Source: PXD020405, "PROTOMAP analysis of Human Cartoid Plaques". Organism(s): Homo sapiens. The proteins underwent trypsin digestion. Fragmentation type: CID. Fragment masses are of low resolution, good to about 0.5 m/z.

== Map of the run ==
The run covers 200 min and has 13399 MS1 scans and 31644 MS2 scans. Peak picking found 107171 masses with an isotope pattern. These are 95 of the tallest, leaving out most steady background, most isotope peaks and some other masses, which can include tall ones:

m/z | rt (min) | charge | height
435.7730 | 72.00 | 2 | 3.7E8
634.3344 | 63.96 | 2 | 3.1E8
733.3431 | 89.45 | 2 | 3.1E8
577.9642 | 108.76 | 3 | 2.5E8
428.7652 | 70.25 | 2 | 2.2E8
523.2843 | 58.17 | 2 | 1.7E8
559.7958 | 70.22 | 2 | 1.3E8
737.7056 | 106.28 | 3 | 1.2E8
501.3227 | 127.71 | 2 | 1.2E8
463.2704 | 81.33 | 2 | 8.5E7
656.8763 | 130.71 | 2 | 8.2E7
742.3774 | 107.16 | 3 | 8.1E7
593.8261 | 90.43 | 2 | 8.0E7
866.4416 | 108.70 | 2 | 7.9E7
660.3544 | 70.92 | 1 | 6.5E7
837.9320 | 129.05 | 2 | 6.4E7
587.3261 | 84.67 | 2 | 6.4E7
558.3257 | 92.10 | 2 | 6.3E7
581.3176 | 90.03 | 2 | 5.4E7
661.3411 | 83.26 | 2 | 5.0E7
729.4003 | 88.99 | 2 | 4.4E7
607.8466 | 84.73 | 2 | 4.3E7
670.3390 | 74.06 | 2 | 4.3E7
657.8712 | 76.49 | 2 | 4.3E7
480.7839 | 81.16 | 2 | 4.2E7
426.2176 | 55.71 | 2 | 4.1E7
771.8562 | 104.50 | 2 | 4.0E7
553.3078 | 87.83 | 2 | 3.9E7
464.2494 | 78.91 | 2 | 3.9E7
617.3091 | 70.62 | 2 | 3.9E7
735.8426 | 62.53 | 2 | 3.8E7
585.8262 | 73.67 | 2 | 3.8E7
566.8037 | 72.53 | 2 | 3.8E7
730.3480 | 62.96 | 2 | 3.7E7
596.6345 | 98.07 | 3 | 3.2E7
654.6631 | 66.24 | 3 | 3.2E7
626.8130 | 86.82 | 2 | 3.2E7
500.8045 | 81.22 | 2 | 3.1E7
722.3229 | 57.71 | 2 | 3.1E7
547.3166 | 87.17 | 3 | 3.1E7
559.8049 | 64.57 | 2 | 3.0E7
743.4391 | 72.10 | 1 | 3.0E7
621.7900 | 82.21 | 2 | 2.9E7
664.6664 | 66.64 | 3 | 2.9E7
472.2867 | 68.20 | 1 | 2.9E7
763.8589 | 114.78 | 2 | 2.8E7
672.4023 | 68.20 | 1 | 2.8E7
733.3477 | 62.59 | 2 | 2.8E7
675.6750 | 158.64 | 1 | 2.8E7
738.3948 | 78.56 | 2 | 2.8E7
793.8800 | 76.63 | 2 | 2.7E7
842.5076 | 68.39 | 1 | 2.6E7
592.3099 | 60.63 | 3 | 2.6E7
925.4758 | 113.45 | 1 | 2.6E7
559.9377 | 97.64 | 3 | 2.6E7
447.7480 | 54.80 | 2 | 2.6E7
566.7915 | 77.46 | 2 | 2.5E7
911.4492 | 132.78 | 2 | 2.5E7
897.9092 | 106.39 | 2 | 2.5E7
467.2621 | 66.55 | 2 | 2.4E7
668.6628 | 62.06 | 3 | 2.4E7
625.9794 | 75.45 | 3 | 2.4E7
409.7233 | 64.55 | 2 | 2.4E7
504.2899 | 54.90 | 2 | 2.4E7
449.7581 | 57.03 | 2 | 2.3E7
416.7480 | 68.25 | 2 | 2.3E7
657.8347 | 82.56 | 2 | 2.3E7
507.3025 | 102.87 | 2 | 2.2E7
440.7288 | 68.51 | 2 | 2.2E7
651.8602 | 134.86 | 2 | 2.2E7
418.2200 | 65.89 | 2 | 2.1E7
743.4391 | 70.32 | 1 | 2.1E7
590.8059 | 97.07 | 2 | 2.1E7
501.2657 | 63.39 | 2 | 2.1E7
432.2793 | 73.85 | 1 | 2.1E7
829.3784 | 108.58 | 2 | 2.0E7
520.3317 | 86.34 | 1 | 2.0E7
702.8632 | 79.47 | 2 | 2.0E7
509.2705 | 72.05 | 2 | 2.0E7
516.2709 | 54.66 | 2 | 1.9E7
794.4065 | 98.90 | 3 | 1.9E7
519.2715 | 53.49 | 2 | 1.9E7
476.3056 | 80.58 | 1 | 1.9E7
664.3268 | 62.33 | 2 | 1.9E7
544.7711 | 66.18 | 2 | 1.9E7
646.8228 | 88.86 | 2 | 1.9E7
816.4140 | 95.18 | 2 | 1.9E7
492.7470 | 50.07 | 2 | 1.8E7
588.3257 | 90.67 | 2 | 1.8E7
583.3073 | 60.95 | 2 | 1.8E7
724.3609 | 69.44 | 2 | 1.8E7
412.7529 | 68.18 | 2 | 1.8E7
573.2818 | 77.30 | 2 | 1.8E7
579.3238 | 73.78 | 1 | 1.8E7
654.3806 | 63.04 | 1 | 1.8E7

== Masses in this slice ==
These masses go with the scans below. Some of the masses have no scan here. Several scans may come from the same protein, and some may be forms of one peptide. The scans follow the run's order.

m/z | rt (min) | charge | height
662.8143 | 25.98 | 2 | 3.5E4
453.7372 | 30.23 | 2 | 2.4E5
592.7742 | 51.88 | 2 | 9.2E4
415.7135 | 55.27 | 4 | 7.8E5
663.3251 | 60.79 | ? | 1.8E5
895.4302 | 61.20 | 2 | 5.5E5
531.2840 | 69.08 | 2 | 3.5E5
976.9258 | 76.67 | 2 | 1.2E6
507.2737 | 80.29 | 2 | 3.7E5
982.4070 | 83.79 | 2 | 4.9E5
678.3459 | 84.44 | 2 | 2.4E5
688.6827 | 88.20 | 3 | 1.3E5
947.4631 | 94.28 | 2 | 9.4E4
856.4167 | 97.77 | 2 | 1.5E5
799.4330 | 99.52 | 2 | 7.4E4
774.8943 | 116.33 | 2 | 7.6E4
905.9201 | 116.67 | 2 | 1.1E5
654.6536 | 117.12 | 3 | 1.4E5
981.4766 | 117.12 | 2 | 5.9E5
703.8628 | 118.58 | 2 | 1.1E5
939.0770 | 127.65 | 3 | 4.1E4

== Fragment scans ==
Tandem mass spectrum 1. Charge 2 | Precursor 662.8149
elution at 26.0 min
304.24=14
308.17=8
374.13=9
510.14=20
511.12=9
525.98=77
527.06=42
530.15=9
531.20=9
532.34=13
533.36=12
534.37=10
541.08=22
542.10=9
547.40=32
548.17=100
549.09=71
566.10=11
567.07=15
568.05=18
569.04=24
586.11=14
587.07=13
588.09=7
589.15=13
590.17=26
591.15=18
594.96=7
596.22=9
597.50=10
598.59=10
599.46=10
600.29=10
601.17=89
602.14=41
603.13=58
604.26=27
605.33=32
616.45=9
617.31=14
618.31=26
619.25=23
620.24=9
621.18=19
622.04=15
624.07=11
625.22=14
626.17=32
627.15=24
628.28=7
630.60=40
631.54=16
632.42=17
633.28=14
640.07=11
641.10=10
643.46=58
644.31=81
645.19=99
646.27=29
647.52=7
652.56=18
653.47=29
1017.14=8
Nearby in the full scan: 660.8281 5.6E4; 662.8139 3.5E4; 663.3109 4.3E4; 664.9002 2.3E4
Top candidate: unknown

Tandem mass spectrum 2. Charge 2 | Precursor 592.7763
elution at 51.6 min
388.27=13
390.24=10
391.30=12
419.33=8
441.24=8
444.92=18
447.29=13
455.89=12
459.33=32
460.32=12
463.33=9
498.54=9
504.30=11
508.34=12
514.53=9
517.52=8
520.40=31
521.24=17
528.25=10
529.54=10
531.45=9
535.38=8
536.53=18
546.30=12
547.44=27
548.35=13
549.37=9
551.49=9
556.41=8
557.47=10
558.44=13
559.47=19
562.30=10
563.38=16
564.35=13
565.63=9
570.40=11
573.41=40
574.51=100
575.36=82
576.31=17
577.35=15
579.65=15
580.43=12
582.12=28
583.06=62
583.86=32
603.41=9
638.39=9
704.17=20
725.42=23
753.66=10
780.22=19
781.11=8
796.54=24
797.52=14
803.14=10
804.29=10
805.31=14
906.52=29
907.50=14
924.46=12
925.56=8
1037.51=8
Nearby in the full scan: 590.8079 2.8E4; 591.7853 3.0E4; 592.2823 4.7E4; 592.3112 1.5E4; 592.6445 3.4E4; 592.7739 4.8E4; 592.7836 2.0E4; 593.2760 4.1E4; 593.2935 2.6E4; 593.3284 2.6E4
Top candidate: GSDGAASSYQLK selected as M+1 0.85; alternatively none of these 0.15
Peak labels:
- b5 or y3, 388.27
- b6-H2O, 441.24
- b6, 459.33
- b6 isotope, 460.32
- y10++, 520.40
- b7-H2O, 528.25
- b7, 546.30
- y4, 551.49
- precursor-H2O++, 583.06
- y5, 638.39
- y6, 725.42
- y7 or b9, 796.54
- b10-H2O or y9-H2O, 906.52
- b10 or y9, 924.46
- b11, 1037.51

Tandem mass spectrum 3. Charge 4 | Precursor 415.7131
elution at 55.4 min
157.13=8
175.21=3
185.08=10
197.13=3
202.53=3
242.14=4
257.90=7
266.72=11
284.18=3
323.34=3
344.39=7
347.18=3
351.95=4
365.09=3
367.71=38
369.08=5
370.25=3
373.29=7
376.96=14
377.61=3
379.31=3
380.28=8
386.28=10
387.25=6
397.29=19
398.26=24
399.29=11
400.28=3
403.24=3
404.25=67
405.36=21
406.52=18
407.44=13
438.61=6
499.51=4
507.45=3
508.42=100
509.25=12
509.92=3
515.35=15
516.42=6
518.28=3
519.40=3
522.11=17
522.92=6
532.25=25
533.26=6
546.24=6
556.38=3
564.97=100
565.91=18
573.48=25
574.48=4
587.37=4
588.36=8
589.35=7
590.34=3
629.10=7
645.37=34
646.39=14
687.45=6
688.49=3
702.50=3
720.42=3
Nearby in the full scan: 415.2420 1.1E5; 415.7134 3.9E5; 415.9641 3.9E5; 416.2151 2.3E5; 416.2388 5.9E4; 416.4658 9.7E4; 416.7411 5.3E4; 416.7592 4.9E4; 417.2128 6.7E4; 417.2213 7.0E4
Top candidate: R[+0.9840]TQKEM[+15.9949]EHAMLIR 0.25; alternatively RTQ[+0.9840]KEM[+15.9949]EHAMLIR 0.20; alternatively none of these 0.55
Peak labels (first sequence):
- y1-H2O, 157.13
- y1, 175.21
- y4++, 266.72
- y8++, 508.42
- b4, 515.35
- b4 isotope, 516.42
- y4, 532.25
- y4 isotope, 533.26
- b9++, 564.97
- y9++, 573.48

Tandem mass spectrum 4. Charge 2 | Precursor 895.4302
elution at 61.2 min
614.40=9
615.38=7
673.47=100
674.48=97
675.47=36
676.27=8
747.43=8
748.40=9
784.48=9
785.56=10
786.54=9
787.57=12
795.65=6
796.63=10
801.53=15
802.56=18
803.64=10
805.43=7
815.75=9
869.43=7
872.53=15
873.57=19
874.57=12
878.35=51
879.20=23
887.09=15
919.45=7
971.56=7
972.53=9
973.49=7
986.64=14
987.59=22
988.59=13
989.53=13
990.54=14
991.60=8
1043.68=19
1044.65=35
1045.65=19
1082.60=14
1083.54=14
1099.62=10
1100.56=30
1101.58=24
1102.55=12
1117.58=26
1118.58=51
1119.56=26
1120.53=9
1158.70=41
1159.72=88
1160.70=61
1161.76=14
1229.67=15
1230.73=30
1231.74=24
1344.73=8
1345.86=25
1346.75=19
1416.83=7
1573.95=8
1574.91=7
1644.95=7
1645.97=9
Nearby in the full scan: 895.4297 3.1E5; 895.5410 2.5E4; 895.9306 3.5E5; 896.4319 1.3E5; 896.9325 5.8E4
Top candidate: LSSSADAN[+0.9840]GNAQPSSLAAK 0.95; alternatively LSSSADANGN[+0.9840]AQPSSLAAK 0.05
Peak labels (first sequence):
- b7-H2O, 614.40
- y7, 673.47
- b8, 747.43
- y8-NH3, 784.48
- y17++, 795.65
- y8, 801.53
- y9, 872.53
- b11-H2O, 971.56
- b11-NH3, 972.53
- b11-NH3 isotope, 973.49
- y10, 986.64
- b11, 989.53
- y11, 1043.68
- b12-H2O, 1099.62
- b12-NH3, 1100.56
- b12-NH3 isotope, 1101.58
- b12, 1117.58
- y12, 1158.70
- y13, 1229.67
- y14, 1344.73

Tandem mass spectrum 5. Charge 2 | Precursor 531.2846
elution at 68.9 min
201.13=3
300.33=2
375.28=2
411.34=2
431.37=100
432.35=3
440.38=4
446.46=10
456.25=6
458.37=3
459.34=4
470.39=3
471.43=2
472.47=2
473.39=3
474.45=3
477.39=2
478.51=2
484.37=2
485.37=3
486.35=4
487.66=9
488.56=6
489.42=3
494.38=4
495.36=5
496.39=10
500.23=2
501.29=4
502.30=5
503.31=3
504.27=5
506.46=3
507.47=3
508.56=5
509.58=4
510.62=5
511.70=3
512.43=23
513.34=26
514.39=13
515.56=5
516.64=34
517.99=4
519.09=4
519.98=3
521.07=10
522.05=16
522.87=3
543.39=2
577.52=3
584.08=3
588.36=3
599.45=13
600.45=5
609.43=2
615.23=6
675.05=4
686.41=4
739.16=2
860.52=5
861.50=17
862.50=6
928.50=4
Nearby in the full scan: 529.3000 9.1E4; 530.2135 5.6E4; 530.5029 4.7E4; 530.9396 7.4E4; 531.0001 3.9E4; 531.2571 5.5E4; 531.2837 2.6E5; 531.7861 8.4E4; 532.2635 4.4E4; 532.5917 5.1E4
Top candidate: LSC[+71.0371]EAQLVK 0.90
Peak labels:
- b2, 201.13
- b3, 375.28
- y7++, 431.37
- y4-NH3, 470.39
- y4, 487.66
- b4, 504.27
- precursor-H2O++, 522.05
- b6-NH3, 686.41
- y7, 861.50
- y7 isotope, 862.50

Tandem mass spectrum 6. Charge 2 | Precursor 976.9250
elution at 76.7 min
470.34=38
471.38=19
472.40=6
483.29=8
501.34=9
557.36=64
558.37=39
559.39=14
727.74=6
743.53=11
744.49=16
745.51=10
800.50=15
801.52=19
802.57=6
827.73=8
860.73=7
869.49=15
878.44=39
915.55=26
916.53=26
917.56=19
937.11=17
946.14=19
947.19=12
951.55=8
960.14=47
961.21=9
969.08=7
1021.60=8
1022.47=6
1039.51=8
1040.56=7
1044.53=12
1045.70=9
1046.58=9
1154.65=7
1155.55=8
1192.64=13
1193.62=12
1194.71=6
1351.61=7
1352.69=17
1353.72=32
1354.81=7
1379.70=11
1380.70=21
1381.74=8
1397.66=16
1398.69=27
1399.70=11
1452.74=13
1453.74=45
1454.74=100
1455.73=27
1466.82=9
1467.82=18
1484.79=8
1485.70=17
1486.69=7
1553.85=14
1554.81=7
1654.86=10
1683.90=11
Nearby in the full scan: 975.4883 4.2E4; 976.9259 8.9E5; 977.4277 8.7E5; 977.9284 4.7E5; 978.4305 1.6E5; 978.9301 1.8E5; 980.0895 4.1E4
Top candidate: AQTTVTC[+57.0215]M[+15.9949]EN[+0.9840]GWSPTPR 0.40; alternatively none of these 0.60
Peak labels:
- y4, 470.34
- b5-H2O, 483.29
- b5, 501.34
- y5, 557.36
- y6, 743.53
- b7-H2O, 744.49
- y7, 800.50
- y8, 915.55
- b9-NH3, 1021.60
- b9-NH3 isotope, 1022.47
- y9, 1044.53
- y9 isotope, 1045.70
- b11-H2O, 1192.64
- b11-H2O isotope, 1193.62
- y11, 1351.61
- b12-NH3, 1379.70
- y12, 1452.74

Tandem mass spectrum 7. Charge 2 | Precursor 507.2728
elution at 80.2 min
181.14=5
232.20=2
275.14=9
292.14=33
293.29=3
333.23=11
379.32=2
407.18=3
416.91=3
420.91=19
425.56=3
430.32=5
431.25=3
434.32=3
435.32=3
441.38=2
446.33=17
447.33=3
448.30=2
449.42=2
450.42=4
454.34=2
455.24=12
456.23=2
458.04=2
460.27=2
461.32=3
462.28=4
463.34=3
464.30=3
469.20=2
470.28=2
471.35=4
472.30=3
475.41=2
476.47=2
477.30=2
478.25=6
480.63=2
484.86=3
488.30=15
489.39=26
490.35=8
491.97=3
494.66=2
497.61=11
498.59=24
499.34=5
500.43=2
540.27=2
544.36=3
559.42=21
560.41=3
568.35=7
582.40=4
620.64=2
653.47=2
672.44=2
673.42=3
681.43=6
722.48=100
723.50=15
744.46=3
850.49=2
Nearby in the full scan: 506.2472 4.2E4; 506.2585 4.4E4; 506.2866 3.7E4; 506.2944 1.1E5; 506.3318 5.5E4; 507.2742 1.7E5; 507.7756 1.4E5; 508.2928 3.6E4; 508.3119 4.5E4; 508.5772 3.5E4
Top candidate: YQYLLTGR 0.99
Peak labels:
- y2, 232.20
- b2-NH3, 275.14
- b2, 292.14
- y3, 333.23
- y4, 446.33
- y4 isotope, 447.33
- b3, 455.24
- b3 isotope, 456.23
- precursor-H2O++, 498.59
- y5, 559.42
- y5 isotope, 560.41
- b4, 568.35
- b5, 681.43
- y6, 722.48
- y6 isotope, 723.50

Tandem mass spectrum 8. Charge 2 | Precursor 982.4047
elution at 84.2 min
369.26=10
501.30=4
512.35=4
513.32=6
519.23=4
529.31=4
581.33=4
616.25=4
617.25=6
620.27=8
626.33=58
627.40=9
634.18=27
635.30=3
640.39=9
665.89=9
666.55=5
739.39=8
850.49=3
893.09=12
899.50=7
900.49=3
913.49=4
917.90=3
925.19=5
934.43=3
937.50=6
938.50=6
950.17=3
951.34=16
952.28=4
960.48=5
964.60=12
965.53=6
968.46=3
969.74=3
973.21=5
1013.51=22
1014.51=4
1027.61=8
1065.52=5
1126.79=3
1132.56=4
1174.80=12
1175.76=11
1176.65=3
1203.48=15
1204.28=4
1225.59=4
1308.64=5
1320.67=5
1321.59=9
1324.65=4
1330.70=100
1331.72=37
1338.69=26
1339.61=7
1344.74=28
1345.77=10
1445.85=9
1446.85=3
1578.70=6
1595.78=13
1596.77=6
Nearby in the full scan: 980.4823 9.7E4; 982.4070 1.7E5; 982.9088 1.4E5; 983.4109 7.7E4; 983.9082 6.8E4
Top candidate: C[+71.0371]ENTDPGYNC[+57.0215]LPC[+57.0215]PPR 0.70; alternatively none of these 0.30
Peak labels:
- y3, 369.26
- b4-H2O, 501.30
- y4-NH3, 512.35
- b4, 519.23
- y4, 529.31
- b5-H2O, 616.25
- b5-NH3, 617.25
- y5, 626.33
- y5 isotope, 627.40
- b5, 634.18
- b5 isotope, 635.30
- y11++, 665.89
- y6, 739.39
- y7, 899.50
- y7 isotope, 900.49
- b8-NH3, 934.43
- b8, 951.34
- b8 isotope, 952.28
- y8, 1013.51
- y8 isotope, 1014.51
- b9, 1065.52
- b10, 1225.59
- b11-H2O, 1320.67
- b11-NH3, 1321.59
- y11, 1330.70
- y11 isotope, 1331.72
- b11, 1338.69
- b11 isotope, 1339.61
- y12, 1445.85
- y12 isotope, 1446.85
- b13-NH3, 1578.70
- b13, 1595.78
- b13 isotope, 1596.77

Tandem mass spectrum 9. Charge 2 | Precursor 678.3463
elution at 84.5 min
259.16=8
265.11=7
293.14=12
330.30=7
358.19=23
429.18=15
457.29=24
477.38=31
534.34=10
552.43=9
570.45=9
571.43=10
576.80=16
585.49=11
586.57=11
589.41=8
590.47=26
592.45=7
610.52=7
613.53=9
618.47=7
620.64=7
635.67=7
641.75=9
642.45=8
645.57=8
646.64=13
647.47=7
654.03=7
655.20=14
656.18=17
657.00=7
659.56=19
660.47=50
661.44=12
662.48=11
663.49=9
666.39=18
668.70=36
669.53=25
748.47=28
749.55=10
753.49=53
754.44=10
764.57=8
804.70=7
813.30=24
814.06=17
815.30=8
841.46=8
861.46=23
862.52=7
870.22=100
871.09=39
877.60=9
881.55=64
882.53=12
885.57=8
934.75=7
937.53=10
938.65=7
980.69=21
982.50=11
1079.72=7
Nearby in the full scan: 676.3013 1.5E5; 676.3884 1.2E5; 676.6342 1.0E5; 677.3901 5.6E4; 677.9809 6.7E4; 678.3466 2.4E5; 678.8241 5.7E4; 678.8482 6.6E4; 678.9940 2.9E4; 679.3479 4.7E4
Top candidate: EM[+15.9949]VVQYISATAK 0.99
Peak labels:
- b2-H2O, 259.16
- b3-H2O, 358.19
- b4-H2O, 457.29
- y5, 477.38
- y6, 590.47
- b6-H2O, 748.47
- b6-H2O isotope, 749.55
- y7, 753.49
- y7 isotope, 754.44
- b7-H2O, 861.46
- y8, 881.55
- y8 isotope, 882.53
- y9, 980.69
- y10, 1079.72

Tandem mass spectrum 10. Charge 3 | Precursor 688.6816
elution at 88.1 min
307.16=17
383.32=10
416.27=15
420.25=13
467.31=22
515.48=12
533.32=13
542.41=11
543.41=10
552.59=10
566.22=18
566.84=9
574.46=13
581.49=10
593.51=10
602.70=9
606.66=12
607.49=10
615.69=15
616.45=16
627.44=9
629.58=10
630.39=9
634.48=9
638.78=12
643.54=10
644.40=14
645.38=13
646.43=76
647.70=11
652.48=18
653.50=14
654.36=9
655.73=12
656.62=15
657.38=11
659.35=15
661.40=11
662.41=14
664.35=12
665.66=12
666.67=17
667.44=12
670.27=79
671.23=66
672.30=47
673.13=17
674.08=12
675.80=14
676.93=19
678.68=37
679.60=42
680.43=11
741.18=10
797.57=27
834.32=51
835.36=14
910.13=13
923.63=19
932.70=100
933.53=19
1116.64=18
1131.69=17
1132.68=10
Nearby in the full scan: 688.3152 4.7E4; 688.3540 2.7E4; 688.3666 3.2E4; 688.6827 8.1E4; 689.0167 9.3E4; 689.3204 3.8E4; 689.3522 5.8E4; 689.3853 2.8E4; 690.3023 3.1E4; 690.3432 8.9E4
Top candidate: SLGNVIHPDVVVN[+0.9840]GGQDQSK 0.70; alternatively none of these 0.30
Peak labels:
- b9++ or y9++, 467.31
- y6-H2O, 644.40
- y6, 662.41
- y14++, 741.18
- y15++, 797.57
- y8, 834.32
- y8 isotope, 835.36
- y18++, 932.70
- y9 or b9, 933.53
- b11 or y11, 1131.69

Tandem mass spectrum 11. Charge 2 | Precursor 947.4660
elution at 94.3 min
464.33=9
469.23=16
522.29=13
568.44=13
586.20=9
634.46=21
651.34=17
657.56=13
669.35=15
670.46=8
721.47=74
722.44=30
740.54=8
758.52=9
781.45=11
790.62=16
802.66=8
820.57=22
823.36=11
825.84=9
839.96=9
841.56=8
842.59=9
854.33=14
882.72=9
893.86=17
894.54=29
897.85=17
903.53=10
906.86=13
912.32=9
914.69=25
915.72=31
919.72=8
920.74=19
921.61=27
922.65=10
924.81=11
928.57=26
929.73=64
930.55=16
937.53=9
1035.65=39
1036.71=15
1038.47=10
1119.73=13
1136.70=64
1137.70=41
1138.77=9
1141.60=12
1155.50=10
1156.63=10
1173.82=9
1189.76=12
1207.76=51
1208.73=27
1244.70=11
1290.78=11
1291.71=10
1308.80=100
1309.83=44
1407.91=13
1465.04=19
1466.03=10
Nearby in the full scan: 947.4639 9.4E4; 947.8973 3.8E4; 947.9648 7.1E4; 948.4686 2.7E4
Top candidate: EGGAN[+0.9840]GVTATNTVSGLM[+15.9949]GLK 0.95
Peak labels:
- y4, 464.33
- b6-H2O, 469.23
- b7, 586.20
- y6, 634.46
- b8-H2O, 669.35
- y7, 721.47
- y7 isotope, 722.44
- b9, 758.52
- y16++, 790.62
- y8, 820.57
- b10-H2O, 841.56
- y9, 921.61
- y9 isotope, 922.65
- y10, 1035.65
- y10 isotope, 1036.71
- y11, 1136.70
- y11 isotope, 1137.70
- y12-H2O, 1189.76
- y12, 1207.76
- y12 isotope, 1208.73
- y13-H2O, 1290.78
- y13, 1308.80
- y13 isotope, 1309.83
- y14, 1407.91

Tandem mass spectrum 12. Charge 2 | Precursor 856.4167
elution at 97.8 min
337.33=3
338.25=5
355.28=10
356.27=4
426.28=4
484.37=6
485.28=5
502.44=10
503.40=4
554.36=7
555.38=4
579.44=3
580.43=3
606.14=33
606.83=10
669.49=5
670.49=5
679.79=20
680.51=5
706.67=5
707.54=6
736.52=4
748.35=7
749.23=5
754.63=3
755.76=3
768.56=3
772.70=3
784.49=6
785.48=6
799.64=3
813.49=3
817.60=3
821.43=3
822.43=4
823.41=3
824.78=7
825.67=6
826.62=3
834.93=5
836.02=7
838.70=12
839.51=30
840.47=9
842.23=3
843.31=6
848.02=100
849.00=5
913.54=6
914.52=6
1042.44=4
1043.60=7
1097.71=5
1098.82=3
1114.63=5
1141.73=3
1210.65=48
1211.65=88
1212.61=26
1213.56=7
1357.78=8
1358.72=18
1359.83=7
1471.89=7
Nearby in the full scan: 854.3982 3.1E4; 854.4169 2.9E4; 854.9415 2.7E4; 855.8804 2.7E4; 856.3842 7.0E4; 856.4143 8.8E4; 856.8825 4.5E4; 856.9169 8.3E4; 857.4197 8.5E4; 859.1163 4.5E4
Top candidate: QLLFPAEEDN[+0.9840]GAGPPR 0.40; alternatively none of these 0.60
Peak labels:
- b3-H2O, 337.33
- b3-NH3, 338.25
- b3, 355.28
- y4, 426.28
- b4-H2O, 484.37
- b4, 502.44
- b4 isotope, 503.40
- y6, 554.36
- y12++, 606.14
- y7, 669.49
- y13++, 679.79
- y8, 784.49
- b7, 799.64
- y9, 913.54
- y10, 1042.44
- b9, 1043.60
- y12, 1210.65
- y13, 1357.78

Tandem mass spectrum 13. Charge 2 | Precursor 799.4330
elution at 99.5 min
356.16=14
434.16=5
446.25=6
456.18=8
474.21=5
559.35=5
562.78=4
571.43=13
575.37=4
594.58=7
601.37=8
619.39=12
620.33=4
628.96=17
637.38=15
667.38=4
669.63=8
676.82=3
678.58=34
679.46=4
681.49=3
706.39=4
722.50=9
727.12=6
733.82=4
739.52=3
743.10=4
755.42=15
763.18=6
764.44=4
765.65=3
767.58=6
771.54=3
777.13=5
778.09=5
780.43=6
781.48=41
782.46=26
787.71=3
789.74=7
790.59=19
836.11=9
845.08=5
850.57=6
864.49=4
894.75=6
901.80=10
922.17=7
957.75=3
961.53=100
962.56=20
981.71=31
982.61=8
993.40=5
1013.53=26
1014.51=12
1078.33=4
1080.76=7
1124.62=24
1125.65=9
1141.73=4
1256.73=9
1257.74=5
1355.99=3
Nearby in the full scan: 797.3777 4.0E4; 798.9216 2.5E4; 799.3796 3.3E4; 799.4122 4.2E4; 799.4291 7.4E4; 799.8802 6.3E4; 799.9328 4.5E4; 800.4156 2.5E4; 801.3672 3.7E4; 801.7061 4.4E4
Relative to scan 7, this peptide measures about 584.32 Da heavier. Shared peaks include that scan's y4, y5 and y6.
Top candidate: LEVN[+0.9840]KYQYLLTGR 0.98
Peak labels:
- y4, 446.25
- y5, 559.35
- y9++, 571.43
- y10++, 628.96
- y11++, 678.58
- y6, 722.50
- y12++, 743.10
- precursor-H2O++, 790.59
- y7, 850.57
- y8, 1013.53
- y8 isotope, 1014.51
- y9-NH3 or a9, 1124.62
- y9, 1141.73
- y10, 1256.73
- y10 isotope, 1257.74

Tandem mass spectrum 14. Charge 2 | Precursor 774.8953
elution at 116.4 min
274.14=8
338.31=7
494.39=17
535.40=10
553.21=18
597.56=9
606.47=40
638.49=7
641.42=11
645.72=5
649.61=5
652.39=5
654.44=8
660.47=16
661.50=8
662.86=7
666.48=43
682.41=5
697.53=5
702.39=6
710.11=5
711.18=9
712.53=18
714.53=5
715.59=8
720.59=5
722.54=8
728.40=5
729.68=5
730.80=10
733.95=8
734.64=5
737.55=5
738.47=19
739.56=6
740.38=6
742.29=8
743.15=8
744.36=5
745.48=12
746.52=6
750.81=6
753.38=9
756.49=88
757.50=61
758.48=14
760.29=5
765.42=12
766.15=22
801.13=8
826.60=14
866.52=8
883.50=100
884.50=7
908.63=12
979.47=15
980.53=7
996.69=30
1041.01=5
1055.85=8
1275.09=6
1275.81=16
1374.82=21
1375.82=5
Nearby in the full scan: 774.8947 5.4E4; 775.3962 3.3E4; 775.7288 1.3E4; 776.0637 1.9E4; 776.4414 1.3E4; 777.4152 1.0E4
Top candidate: [-17.0265]-QLISQIGNAM[+15.9949]GYVR 0.99
Peak labels:
- b3, 338.31
- y4, 494.39
- b5-H2O, 535.40
- y11-H2O++, 597.56
- y11++, 606.47
- a6, 638.49
- y5, 641.42
- b6-NH3, 649.61
- b6, 666.48
- y6, 712.53
- precursor-H2O++, 766.15
- y7, 826.60
- y8-NH3, 866.52
- y8, 883.50
- y8 isotope, 884.50
- b9, 908.63
- y9, 996.69
- b12, 1275.81
- b13, 1374.82
- b13 isotope, 1375.82

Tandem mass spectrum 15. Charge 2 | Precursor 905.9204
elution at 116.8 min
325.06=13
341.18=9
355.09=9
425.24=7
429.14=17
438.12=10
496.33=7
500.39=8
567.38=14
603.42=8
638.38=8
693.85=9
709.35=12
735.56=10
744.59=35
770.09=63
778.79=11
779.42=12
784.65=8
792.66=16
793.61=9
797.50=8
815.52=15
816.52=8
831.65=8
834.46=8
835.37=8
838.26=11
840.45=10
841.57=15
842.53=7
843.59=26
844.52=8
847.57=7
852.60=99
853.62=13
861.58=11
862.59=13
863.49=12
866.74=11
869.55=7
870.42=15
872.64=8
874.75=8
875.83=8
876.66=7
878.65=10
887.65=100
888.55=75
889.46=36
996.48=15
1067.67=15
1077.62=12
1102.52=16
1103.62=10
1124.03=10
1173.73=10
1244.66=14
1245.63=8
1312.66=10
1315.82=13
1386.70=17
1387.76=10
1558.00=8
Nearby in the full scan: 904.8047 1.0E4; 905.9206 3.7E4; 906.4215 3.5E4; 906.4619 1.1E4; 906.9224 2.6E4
Top candidate: ATLDVDEAGTEAAAATSFA 0.99
Peak labels:
- y4, 425.24
- y5, 496.33
- b5, 500.39
- y6, 567.38
- y7, 638.38
- y8, 709.35
- b7, 744.59
- b8-H2O, 797.50
- b8, 815.52
- b8 isotope, 816.52
- y9, 838.26
- b9, 872.64
- y11, 996.48
- y12, 1067.67
- b11, 1102.52
- b11 isotope, 1103.62
- b12, 1173.73
- b13, 1244.66
- b13 isotope, 1245.63
- b14, 1315.82
- b15, 1386.70
- b15 isotope, 1387.76

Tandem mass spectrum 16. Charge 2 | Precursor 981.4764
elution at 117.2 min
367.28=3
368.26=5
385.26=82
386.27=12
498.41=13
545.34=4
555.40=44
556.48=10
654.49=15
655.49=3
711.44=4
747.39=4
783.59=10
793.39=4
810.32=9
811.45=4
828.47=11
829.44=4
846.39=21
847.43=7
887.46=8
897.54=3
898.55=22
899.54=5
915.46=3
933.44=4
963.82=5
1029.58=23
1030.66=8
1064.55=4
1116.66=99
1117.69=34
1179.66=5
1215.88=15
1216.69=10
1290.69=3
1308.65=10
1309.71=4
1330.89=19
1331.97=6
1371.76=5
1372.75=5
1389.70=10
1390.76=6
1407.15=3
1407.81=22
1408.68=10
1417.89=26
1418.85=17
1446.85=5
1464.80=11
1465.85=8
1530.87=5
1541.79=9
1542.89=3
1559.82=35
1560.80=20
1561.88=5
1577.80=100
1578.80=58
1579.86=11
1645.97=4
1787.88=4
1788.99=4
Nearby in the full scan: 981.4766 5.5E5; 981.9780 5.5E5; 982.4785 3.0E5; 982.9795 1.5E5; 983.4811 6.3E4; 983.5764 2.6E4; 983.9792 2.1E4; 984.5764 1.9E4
Top candidate: STQDLSDVSMDEVGIPLR 0.99
Peak labels:
- y3-H2O, 367.28
- y3-NH3, 368.26
- y3, 385.26
- y3 isotope, 386.27
- y4, 498.41
- b5, 545.34
- y5, 555.40
- y5 isotope, 556.48
- y6, 654.49
- y6 isotope, 655.49
- b7, 747.39
- y7, 783.59
- b8-H2O, 828.47
- b8, 846.39
- b8 isotope, 847.43
- y16++, 887.46
- y8, 898.55
- y8 isotope, 899.54
- b9-H2O, 915.46
- b9, 933.44
- y9, 1029.58
- y9 isotope, 1030.66
- b10, 1064.55
- y10, 1116.66
- y10 isotope, 1117.69
- b11, 1179.66
- y11, 1215.88
- y11 isotope, 1216.69
- b12-H2O, 1290.69
- b12, 1308.65
- b12 isotope, 1309.71
- y12, 1330.89
- y12 isotope, 1331.97
- b13-H2O, 1389.70
- b13, 1407.81
- b13 isotope, 1408.68
- y13, 1417.89
- y13 isotope, 1418.85
- b14-H2O, 1446.85
- b14, 1464.80
- b14 isotope, 1465.85
- y14, 1530.87
- b15-H2O, 1559.82
- b15, 1577.80
- b15 isotope, 1578.80
- y15, 1645.97
- b17, 1787.88
- b17 isotope, 1788.99

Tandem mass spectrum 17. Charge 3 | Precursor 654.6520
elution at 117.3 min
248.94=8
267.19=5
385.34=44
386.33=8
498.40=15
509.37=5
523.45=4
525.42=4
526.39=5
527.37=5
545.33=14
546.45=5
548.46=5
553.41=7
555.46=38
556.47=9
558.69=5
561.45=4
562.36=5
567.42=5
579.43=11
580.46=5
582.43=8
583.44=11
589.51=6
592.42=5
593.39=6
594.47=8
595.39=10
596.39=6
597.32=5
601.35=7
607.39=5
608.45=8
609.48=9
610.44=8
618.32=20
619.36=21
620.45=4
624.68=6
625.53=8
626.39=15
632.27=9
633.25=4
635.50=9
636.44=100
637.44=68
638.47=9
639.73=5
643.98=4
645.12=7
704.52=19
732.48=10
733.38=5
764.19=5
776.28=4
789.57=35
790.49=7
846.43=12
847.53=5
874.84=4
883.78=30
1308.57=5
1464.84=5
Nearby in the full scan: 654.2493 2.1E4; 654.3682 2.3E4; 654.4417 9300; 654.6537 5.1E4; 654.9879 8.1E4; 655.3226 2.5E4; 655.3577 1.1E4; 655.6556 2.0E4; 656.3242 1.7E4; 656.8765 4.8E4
The same neutral mass as scan 16, in a different charge state and at about the same time. Recurring here: scan 16's b5, b8, b12, y3, y4 and y5.
Top candidate: STQDLSDVSMDEVGIPLR 0.90
Peak labels:
- y3, 385.34
- y3 isotope, 386.33
- y4, 498.40
- b5-H2O, 527.37
- b5, 545.33
- b5 isotope, 546.45
- y5, 555.46
- y5 isotope, 556.47
- y11++, 608.45
- b6, 632.27
- b6 isotope, 633.25
- y6-H2O, 636.44
- b13++, 704.52
- b15++, 789.57
- b8, 846.43
- b8 isotope, 847.53
- b12, 1308.57

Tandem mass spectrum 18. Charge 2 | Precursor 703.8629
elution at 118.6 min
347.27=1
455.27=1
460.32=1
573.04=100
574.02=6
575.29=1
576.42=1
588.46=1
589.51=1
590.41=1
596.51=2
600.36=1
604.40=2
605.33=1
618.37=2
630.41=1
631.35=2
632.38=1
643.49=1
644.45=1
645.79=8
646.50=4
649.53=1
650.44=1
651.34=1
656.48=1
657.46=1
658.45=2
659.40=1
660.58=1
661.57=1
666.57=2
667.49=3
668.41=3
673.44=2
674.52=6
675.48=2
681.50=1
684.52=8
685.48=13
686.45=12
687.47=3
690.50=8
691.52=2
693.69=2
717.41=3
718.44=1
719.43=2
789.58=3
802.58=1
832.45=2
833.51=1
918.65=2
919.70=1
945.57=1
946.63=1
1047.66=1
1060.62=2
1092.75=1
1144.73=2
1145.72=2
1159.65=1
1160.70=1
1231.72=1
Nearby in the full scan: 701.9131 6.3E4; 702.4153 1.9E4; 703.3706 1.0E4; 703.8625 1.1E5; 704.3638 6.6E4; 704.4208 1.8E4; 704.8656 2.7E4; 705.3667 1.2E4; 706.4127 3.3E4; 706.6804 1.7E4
Top candidate: DFPEEVPFVVTK 0.99
Peak labels:
- y10++, 573.04
- b5, 618.37
- y11++, 646.50
- y6, 690.50
- y6 isotope, 691.52
- b6, 717.41
- b6 isotope, 718.44
- y7, 789.58
- y10, 1144.73
- y10 isotope, 1145.72

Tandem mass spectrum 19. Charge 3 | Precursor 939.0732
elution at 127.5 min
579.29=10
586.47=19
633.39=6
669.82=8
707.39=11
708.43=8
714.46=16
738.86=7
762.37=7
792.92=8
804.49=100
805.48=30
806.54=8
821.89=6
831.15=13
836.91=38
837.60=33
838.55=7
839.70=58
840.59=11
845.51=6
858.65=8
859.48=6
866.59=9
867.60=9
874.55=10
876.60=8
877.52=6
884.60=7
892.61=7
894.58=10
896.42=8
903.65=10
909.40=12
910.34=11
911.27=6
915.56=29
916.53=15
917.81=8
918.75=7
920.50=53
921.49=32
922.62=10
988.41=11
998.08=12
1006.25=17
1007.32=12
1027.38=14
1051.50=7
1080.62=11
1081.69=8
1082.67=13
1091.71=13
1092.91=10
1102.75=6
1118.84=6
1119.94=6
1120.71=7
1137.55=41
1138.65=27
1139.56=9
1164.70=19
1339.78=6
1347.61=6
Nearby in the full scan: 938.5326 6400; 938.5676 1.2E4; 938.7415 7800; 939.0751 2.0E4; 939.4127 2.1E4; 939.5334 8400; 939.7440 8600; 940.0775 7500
Top candidate: NMNC[+57.0215]IEM[+15.9949]GGNPLENSGFEPGAFDGLK selected as M+1 0.25; alternatively NMNC[+57.0215]IEM[+15.9949]GGNPLEN[+0.9840]SGFEPGAFDGLK 0.20; alternatively NMNC[+57.0215]IEM[+15.9949]GGN[+0.9840]PLENSGFEPGAFDGLK 0.20; alternatively N[+0.9840]MNC[+57.0215]IEM[+15.9949]GGNPLENSGFEPGAFDGLK 0.10; alternatively none of these 0.25
Peak labels (first sequence):
- y5, 579.29
- y13++, 669.82
- y7, 707.39
- b13++, 738.86
- b6, 762.37
- y8, 804.49
- y8 isotope, 805.48
- y16++ or b15++, 839.70
- y17++, 896.42
- b7, 909.40
- y9-H2O, 915.56
- y9-H2O isotope, 916.53
- b18++, 1006.25
- y20++, 1027.38
- y10, 1080.62
- y10 isotope, 1081.69
- y21++, 1091.71
- y11 or b10, 1137.55
- b12, 1347.61

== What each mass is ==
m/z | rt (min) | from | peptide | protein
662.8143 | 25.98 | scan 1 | unlabelled | -
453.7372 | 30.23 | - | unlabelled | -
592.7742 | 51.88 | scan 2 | GSDGAASSYQLK selected as M+1 | DCTN1
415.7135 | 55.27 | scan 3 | R[+0.9840]TQKEM[+15.9949]EHAMLIR (only a guess) | TAOK3, if the peptide is right
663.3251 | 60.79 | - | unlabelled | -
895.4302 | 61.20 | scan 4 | LSSSADAN[+0.9840]GNAQPSSLAAK (site uncertain) | SORBS1
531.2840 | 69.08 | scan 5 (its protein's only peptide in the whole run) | LSC[+71.0371]EAQLVK | CDK5RAP2 (rests on one peptide)
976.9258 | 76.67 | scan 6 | AQTTVTC[+57.0215]M[+15.9949]EN[+0.9840]GWSPTPR (only a guess) | CFH, if the peptide is right
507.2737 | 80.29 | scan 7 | YQYLLTGR | TIMP3
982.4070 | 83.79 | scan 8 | C[+71.0371]ENTDPGYNC[+57.0215]LPC[+57.0215]PPR (uncertain) | THBS1, if the peptide is right
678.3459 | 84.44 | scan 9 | EM[+15.9949]VVQYISATAK | DIAPH2
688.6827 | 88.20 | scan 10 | SLGNVIHPDVVVN[+0.9840]GGQDQSK (uncertain) | IARS2, if the peptide is right
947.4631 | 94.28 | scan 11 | EGGAN[+0.9840]GVTATNTVSGLM[+15.9949]GLK | DPYD
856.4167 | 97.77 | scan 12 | QLLFPAEEDN[+0.9840]GAGPPR (only a guess) | ARHGEF1, if the peptide is right
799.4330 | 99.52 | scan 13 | LEVN[+0.9840]KYQYLLTGR | TIMP3
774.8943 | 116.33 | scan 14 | [-17.0265]-QLISQIGNAM[+15.9949]GYVR | WASHC4
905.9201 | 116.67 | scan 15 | ATLDVDEAGTEAAAATSFA | SERPINA4
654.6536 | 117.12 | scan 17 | STQDLSDVSMDEVGIPLR | SORBS1
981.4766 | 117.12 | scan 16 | STQDLSDVSMDEVGIPLR | SORBS1
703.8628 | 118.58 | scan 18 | DFPEEVPFVVTK | GMIP
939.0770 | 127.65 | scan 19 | NMNC[+57.0215]IEM[+15.9949]GGNPLENSGFEPGAFDGLK selected as M+1 (only a guess) | BGN, if the peptide is right

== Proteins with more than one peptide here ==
- Scans 4, 16 and 17: 2 peptides of Sorbin and SH3 domain-containing protein 1 (SORBS1, Q9BX66). These scans cover residues 114-132 and 369-386 of its 1292 residues.
- Scans 7 and 13: 2 peptides of Metalloproteinase inhibitor 3 (TIMP3, P35625). These scans cover residues 95-107 of its 211 residues.